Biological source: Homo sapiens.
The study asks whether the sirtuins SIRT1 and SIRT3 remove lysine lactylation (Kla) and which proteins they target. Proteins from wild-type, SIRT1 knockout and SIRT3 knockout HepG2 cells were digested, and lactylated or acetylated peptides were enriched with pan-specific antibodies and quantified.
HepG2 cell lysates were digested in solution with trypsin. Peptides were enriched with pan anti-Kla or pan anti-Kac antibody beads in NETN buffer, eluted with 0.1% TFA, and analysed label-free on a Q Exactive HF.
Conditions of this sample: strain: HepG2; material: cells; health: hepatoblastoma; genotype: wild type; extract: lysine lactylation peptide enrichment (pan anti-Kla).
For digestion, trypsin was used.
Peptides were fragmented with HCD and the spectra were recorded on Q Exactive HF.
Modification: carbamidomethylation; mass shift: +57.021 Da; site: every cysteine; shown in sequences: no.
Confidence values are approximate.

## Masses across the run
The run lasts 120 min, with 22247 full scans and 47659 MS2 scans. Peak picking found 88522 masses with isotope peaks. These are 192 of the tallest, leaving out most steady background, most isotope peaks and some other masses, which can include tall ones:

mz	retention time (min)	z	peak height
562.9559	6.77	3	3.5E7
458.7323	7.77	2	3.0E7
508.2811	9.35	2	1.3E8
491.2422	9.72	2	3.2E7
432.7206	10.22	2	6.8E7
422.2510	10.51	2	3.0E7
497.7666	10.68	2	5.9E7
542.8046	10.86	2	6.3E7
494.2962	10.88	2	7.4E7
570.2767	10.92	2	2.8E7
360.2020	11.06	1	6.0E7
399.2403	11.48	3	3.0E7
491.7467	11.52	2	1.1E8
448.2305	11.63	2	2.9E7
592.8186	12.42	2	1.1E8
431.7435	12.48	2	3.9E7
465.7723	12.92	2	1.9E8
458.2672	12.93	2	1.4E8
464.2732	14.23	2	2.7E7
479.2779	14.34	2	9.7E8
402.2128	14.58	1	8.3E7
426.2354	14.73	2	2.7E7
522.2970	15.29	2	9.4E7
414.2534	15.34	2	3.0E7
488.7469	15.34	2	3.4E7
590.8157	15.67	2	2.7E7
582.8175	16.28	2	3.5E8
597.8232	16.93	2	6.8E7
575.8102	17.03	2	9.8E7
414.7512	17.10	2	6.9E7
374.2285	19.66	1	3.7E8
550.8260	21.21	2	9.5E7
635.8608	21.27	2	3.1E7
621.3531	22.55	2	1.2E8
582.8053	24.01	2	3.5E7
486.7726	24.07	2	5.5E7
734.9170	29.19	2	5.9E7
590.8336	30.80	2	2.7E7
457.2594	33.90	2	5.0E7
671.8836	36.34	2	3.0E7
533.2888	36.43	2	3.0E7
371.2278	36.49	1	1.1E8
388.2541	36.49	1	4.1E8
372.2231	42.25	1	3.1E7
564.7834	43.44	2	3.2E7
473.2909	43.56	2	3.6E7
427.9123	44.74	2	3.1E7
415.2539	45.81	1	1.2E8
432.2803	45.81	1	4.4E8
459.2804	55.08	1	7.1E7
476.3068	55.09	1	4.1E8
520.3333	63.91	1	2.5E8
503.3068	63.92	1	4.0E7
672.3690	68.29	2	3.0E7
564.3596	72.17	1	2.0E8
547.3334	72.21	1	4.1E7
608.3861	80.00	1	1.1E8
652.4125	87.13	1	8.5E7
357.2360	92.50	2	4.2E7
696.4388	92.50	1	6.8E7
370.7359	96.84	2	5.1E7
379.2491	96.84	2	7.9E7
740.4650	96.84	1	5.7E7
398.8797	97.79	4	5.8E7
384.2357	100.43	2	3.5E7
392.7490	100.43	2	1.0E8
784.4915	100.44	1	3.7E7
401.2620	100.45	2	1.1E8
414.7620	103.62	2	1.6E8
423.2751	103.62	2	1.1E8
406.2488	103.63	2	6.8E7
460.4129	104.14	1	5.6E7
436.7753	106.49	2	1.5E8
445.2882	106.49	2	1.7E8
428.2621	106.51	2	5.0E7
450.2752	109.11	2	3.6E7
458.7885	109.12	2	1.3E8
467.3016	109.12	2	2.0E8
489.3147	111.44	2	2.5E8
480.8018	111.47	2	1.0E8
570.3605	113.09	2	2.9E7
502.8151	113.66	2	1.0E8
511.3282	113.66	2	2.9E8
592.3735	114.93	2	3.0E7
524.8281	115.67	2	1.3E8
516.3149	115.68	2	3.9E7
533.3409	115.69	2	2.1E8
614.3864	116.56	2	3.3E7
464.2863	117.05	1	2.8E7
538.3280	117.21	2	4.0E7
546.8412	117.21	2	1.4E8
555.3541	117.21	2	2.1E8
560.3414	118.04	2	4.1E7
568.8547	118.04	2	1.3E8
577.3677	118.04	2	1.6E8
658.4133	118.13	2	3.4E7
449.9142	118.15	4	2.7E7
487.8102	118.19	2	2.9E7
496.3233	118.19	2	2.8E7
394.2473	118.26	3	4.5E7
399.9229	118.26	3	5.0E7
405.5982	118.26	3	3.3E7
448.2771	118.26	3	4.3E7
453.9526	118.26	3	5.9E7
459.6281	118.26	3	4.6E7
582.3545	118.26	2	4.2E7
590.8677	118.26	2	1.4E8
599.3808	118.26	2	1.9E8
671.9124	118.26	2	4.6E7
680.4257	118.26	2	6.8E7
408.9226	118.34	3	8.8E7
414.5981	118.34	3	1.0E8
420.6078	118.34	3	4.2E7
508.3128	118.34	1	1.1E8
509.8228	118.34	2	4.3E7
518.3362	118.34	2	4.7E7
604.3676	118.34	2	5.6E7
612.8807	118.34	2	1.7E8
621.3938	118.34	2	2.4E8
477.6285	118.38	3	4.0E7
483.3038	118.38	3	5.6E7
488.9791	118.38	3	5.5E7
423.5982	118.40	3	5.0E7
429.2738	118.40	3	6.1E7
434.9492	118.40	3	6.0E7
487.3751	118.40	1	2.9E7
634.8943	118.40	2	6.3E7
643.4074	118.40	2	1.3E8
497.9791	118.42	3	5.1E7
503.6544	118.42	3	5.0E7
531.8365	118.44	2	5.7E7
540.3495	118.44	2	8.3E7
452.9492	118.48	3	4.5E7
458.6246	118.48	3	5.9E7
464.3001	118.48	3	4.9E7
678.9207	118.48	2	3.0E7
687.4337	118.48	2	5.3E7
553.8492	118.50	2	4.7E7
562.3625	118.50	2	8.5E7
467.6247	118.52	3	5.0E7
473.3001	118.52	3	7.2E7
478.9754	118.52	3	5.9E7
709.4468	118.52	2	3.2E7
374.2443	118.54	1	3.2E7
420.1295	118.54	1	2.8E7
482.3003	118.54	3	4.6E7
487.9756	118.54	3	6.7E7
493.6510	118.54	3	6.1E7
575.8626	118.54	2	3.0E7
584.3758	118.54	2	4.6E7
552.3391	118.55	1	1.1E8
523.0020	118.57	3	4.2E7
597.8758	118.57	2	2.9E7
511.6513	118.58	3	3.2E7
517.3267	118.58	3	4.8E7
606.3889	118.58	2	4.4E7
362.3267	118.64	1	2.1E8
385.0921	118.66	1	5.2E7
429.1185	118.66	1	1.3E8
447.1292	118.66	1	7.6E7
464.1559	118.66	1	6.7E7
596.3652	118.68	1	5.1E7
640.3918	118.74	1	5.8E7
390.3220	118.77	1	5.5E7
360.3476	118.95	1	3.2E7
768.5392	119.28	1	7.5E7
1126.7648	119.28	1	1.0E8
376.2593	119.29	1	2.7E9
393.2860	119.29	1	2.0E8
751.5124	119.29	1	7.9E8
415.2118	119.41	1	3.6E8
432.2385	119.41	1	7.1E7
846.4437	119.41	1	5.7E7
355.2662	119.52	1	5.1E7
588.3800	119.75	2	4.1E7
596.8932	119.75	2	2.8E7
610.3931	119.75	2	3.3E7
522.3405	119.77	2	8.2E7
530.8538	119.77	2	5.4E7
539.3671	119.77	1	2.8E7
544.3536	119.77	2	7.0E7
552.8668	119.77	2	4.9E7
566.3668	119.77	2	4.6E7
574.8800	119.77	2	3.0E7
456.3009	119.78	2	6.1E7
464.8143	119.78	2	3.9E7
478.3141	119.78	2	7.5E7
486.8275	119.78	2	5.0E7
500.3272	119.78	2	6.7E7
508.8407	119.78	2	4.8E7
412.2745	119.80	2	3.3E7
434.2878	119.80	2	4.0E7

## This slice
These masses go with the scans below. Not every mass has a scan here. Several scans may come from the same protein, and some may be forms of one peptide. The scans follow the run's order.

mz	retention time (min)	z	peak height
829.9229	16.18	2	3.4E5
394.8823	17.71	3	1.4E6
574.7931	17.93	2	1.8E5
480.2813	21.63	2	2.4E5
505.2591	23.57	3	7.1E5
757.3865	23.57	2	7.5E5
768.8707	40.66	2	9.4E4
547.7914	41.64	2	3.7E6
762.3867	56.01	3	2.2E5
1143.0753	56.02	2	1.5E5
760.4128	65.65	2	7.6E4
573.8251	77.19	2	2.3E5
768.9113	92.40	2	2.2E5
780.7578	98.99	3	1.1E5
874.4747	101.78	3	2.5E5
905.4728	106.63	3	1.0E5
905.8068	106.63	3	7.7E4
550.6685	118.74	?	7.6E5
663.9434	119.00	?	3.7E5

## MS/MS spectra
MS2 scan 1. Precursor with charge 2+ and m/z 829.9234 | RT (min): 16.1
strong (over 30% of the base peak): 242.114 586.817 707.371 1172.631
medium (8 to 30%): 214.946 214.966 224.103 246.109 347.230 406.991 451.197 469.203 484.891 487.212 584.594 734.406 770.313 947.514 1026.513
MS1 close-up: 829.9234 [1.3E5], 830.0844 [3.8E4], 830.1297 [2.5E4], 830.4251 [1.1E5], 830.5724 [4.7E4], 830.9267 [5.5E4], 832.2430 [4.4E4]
Likeliest peptide: TGSPGSPGAGGVQSTAK(lac)K
Certainty: 40%
Next best: anything else (confidence 60%)
Fragment matches: 347.230 -> y_2, 734.406 -> y_6, 947.514 -> y_9, 1172.631 -> y_12, 586.817 -> y_12++, 707.371 -> y_15++, 246.109 -> b_3, 487.212 -> b_6, 469.203 -> b_6-H2O, 224.103 -> int. GSP-H2O, 242.114 -> int. GSP

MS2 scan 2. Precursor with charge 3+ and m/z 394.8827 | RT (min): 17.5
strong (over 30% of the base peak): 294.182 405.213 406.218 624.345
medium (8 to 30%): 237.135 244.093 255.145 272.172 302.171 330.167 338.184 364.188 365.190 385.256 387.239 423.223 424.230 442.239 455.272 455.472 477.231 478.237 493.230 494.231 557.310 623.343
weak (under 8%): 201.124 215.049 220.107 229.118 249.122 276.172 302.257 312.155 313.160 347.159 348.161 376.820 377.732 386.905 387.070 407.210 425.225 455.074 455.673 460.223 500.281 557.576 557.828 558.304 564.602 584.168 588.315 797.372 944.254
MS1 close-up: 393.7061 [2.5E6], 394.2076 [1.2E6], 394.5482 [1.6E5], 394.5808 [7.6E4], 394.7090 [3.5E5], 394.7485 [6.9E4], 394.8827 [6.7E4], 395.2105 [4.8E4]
Likeliest peptide: VHTSK(lac)GDLPR picked at isotope +1
Certainty: 90%
Fragment matches: 272.172 -> y_2, 385.256 -> y_3, 500.281 -> y_4, 557.310 -> y_5, 237.135 -> b_2, 338.184 -> b_3, 797.372 -> b_7, 255.145 -> y_2-NH3, 407.210 -> b_4-H2O

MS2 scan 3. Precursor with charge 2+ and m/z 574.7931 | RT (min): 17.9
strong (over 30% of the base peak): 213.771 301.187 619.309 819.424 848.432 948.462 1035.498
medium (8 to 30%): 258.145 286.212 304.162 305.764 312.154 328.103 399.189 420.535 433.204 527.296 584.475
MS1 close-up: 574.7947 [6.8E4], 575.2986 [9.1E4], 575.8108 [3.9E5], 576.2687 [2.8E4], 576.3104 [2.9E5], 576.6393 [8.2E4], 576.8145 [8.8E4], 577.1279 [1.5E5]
Likeliest peptide: LSEK(lac)SVEER
Certainty: 75%
Next best: anything else (confidence 25%)
Fragment matches: 304.162 -> y_2, 433.204 -> y_3, 619.309 -> y_5, 819.424 -> y_6, 948.462 -> y_7, 1035.498 -> y_8, 312.154 -> b_3-H2O

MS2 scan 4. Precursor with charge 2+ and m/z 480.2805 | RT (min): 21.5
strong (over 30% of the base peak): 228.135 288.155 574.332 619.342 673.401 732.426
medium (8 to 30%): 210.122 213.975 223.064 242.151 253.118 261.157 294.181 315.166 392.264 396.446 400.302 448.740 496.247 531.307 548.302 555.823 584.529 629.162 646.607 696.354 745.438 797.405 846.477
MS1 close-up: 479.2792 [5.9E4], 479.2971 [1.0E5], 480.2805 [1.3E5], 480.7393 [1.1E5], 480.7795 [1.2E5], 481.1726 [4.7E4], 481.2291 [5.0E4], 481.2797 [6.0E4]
Likeliest peptide: INLASK(lac)NK
Certainty: 85%
Next best: anything else (confidence 15%)
Fragment matches: 261.157 -> y_2, 548.302 -> y_4, 619.342 -> y_5, 732.426 -> y_6, 846.477 -> y_7, 228.135 -> b_2, 210.122 -> b_2-H2O

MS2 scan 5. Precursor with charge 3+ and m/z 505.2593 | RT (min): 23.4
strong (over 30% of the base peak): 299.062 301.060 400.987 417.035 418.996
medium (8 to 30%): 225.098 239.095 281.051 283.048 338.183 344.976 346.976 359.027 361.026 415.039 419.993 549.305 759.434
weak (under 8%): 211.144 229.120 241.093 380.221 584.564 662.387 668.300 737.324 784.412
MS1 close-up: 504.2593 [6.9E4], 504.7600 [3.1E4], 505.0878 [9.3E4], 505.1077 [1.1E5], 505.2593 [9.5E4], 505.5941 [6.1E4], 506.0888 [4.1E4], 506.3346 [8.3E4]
Likeliest peptide: SHISDQSPLSSK(lac)R
Certainty: 40%
Next best: anything else (confidence 60%)
Fragment matches: 549.305 -> y_4, 662.387 -> y_5, 759.434 -> y_6, 380.221 -> y_6++, 225.098 -> b_2, 338.183 -> b_3, 668.300 -> b_6, 737.324 -> b_7-H2O

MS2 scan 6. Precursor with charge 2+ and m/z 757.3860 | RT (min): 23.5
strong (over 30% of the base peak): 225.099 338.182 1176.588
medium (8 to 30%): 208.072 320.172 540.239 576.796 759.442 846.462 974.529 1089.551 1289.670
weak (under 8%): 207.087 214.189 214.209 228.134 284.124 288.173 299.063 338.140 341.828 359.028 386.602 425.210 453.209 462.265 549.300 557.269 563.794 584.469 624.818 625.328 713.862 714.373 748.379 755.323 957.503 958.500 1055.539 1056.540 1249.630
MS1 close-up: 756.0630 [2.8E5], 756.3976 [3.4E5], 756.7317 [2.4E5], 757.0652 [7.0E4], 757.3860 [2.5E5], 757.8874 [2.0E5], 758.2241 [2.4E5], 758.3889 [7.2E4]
Likeliest peptide: SHISDQSPLSSK(lac)R
Certainty: 85%
Next best: anything else (confidence 15%)
Fragment matches: 462.265 -> y_3, 549.300 -> y_4, 759.442 -> y_6, 846.462 -> y_7, 974.529 -> y_8, 1089.551 -> y_9, 1176.588 -> y_10, 1289.670 -> y_11, 713.862 -> y_12++, 225.099 -> b_2, 338.182 -> b_3, 425.210 -> b_4, 540.239 -> b_5, 755.323 -> b_7, 957.503 -> y_8-NH3, 207.087 -> b_2-H2O, 320.172 -> b_3-H2O, 748.379 -> parent-H2O++, 453.209 -> int. HISD, 958.500 -> y_8-NH3 isotope

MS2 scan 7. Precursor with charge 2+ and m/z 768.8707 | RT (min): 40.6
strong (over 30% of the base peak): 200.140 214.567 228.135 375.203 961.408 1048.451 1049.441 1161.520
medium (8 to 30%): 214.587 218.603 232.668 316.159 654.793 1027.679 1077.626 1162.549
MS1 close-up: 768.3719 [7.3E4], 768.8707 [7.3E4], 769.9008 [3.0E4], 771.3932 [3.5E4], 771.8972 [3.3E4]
Likeliest peptide: NLFISCK(lac)SSHDR picked at isotope +1
Certainty: 40%
Next best: anything else (confidence 60%)
Fragment matches: 961.408 -> y_7, 1048.451 -> y_8, 1161.520 -> y_9, 654.793 -> y_10++, 228.135 -> b_2, 375.203 -> b_3, 200.140 -> a_2

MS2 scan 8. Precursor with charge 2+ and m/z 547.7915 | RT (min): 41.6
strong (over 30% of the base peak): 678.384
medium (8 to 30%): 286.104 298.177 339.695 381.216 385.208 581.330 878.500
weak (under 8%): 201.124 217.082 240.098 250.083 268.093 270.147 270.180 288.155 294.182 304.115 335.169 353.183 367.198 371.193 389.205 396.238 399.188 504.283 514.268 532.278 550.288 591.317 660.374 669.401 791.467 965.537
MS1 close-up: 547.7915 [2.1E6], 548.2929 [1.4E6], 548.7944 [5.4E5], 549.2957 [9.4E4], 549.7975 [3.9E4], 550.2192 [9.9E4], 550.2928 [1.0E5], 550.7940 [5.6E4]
Likeliest peptide: ESSLPK(lac)SFK
Certainty: 90%
Fragment matches: 294.182 -> y_2, 381.216 -> y_3, 581.330 -> y_4, 678.384 -> y_5, 339.695 -> y_5++, 791.467 -> y_6, 396.238 -> y_6++, 878.500 -> y_7, 965.537 -> y_8, 217.082 -> b_2, 304.115 -> b_3, 660.374 -> y_5-H2O, 286.104 -> b_3-H2O, 399.188 -> b_4-H2O, 201.124 -> int. SL, 270.147 -> int. K(lac)S-H2O, 270.180 -> int. PK(lac)-CO, 288.155 -> int. K(lac)S, 298.177 -> int. PK(lac), 367.198 -> int. PK(lac)S-H2O, 385.208 -> int. PK(lac)S, 532.278 -> int. PK(lac)SF

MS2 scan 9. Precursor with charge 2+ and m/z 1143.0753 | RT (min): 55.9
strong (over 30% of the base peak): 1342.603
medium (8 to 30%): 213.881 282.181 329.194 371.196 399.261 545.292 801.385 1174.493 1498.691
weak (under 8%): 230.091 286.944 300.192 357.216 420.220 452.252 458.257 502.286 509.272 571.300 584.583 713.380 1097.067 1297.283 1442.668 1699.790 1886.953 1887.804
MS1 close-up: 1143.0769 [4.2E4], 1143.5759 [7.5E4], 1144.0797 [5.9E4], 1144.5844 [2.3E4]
Likeliest peptide: ISVVSATKGVPAGNSDTEGGQPGR picked at isotope +1
Certainty: 90%
Fragment matches: 329.194 -> y_3, 571.300 -> y_6, 801.385 -> y_8, 1342.603 -> y_14, 1498.691 -> y_16, 300.192 -> b_3, 399.261 -> b_4, 282.181 -> b_3-H2O, 357.216 -> int. VVSA

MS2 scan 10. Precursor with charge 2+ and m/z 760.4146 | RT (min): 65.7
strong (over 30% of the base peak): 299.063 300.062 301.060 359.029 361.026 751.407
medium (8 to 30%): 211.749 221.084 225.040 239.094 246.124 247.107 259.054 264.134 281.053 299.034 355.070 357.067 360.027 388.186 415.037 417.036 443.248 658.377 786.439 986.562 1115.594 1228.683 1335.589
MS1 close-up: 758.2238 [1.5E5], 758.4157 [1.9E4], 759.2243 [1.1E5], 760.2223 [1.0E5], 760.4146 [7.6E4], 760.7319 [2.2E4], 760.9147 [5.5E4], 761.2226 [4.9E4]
Likeliest peptide: QYLEK(lac)QQELLR
Certainty: 90%
Fragment matches: 658.377 -> y_5, 786.439 -> y_6, 986.562 -> y_7, 1115.594 -> y_8, 1228.683 -> y_9, 388.186 -> b_3-NH3, 264.134 -> a_2, 751.407 -> parent-H2O++, 443.248 -> int. LEK(lac)

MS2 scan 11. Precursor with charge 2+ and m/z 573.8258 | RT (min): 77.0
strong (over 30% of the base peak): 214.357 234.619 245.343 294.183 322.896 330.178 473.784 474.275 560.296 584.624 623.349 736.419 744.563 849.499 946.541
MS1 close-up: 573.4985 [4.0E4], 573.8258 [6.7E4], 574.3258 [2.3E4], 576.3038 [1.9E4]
Likeliest peptide: EAPILK(lac)EFK
Certainty: 75%
Next best: anything else (confidence 25%)
Fragment matches: 294.183 -> y_2, 623.349 -> y_4, 736.419 -> y_5, 849.499 -> y_6, 473.784 -> y_7++

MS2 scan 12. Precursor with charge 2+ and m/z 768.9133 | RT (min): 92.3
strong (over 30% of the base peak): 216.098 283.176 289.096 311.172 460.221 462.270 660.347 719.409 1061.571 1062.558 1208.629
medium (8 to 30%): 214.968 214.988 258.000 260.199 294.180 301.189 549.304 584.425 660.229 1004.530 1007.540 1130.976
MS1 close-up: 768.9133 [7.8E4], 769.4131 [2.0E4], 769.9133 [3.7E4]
Likeliest peptide: GGTLFGGEVCK(lac)VIK
Certainty: 35%
Next best: anything else (confidence 65%)
Fragment matches: 260.199 -> y_2, 719.409 -> y_5, 1004.530 -> y_8, 1061.571 -> y_9, 1208.629 -> y_10, 216.098 -> b_3, 311.172 -> b_4-H2O, 460.221 -> int. VCK(lac)

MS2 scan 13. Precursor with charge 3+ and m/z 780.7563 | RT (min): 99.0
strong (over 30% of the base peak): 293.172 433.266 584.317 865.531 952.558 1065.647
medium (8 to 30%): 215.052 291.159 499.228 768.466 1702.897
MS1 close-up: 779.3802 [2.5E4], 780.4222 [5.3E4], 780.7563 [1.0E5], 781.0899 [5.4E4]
Likeliest peptide: K(lac)ALEESESSQLISPPLAQAIR picked at isotope +1
Certainty: 40%
Next best: anything else (confidence 60%)
Fragment matches: 768.466 -> y_7, 865.531 -> y_8, 433.266 -> y_8++, 952.558 -> y_9, 1065.647 -> y_10

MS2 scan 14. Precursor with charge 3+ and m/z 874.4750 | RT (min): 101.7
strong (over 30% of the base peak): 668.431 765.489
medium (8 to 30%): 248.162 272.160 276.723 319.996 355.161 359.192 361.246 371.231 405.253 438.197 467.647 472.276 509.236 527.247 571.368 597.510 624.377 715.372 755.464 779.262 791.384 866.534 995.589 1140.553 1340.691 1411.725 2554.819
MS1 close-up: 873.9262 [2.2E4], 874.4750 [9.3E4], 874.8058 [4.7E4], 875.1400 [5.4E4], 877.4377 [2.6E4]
Likeliest peptide: K(lac)ASLVALPEQTASEEETPPPLLTK
Certainty: 90%
Fragment matches: 248.162 -> y_2, 361.246 -> y_3, 668.431 -> y_6, 765.489 -> y_7, 866.534 -> y_8, 995.589 -> y_9, 1340.691 -> y_12, 1411.725 -> y_13, 272.160 -> b_2, 359.192 -> b_3, 472.276 -> b_4, 755.464 -> b_7, 624.377 -> b_6-H2O, 355.161 -> int. PEQ, 371.231 -> int. ASLV, 405.253 -> int. PPPL, 527.247 -> int. PEQTA

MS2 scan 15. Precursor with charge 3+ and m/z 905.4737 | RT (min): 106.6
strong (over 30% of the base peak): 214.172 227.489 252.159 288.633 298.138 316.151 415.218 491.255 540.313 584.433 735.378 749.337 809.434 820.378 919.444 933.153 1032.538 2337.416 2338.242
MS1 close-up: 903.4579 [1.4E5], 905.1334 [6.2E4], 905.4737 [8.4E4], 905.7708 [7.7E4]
Likeliest peptide: K(lac)DVPPSINTTNIDTLLVATDQTER picked at isotope +1
Certainty: 40%
Next best: anything else (confidence 60%)
Fragment matches: 749.337 -> y_6, 820.378 -> y_7, 919.444 -> y_8, 1032.538 -> y_9, 316.151 -> b_2, 415.218 -> b_3, 809.434 -> b_7, 298.138 -> b_2-H2O

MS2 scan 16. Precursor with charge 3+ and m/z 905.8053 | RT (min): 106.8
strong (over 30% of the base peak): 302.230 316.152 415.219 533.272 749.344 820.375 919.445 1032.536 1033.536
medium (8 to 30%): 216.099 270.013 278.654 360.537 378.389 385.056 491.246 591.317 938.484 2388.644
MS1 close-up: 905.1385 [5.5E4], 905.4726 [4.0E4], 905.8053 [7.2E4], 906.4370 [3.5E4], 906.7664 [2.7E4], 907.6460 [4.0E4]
Likeliest peptide: K(lac)DVPPSINTTNIDTLLVATDQTER picked at isotope +2
Certainty: 40%
Next best: anything else (confidence 60%)
Fragment matches: 533.272 -> y_4, 749.344 -> y_6, 820.375 -> y_7, 919.445 -> y_8, 1032.536 -> y_9, 316.152 -> b_2, 415.219 -> b_3, 1033.536 -> b_19++, 591.317 -> b_5-H2O, 216.099 -> int. NT

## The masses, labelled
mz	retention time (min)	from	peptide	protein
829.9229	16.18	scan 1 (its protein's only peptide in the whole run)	TGSPGSPGAGGVQSTAK(lac)K (only a guess)	DYNC1LI2, if the peptide is right (rests on one peptide)
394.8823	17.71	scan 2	VHTSK(lac)GDLPR picked at isotope +1	TMPO
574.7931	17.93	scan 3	LSEK(lac)SVEER (uncertain)	TMPO, if the peptide is right
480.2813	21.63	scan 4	INLASK(lac)NK	TMPO
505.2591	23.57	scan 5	SHISDQSPLSSK(lac)R (only a guess)	TMPO, if the peptide is right
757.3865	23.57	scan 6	SHISDQSPLSSK(lac)R	TMPO
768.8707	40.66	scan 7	NLFISCK(lac)SSHDR picked at isotope +1 (only a guess)	TMPO, if the peptide is right
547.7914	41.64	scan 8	ESSLPK(lac)SFK	ACIN1
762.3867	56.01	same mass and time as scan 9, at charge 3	ISVVSATKGVPAGNSDTEGGQPGR picked at isotope +1	ACIN1
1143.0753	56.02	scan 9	ISVVSATKGVPAGNSDTEGGQPGR picked at isotope +1	ACIN1
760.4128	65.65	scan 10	QYLEK(lac)QQELLR	ACIN1
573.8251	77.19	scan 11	EAPILK(lac)EFK (uncertain)	ACIN1, if the peptide is right
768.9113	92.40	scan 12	GGTLFGGEVCK(lac)VIK (only a guess)	TMPO, if the peptide is right
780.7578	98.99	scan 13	K(lac)ALEESESSQLISPPLAQAIR picked at isotope +1 (only a guess)	TMPO, if the peptide is right
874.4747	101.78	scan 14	K(lac)ASLVALPEQTASEEETPPPLLTK	ACIN1
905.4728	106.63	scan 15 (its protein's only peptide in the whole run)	K(lac)DVPPSINTTNIDTLLVATDQTER picked at isotope +1 (only a guess)	CNOT1, if the peptide is right (rests on one peptide)
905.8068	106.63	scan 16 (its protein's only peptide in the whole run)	K(lac)DVPPSINTTNIDTLLVATDQTER picked at isotope +2 (only a guess)	CNOT1, if the peptide is right (rests on one peptide)
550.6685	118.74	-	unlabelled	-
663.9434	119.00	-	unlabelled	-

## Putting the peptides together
- Scans 2, 4 and 6: 3 peptides of Lamina-associated polypeptide 2, isoform alpha (TMPO, P42166). These scans cover residues 244-253, 345-357 and 660-667 of its 694 residues. Scans 3, 5, 7, 12 and 13 may belong here too.
- Scans 8, 9, 10 and 14: 4 peptides of Apoptotic chromatin condensation inducer in the nucleus (ACIN1, Q9UKV3). These scans cover residues 139-149, 398-421, 813-821 and 824-847 of its 1341 residues. Scan 11 may belong here too.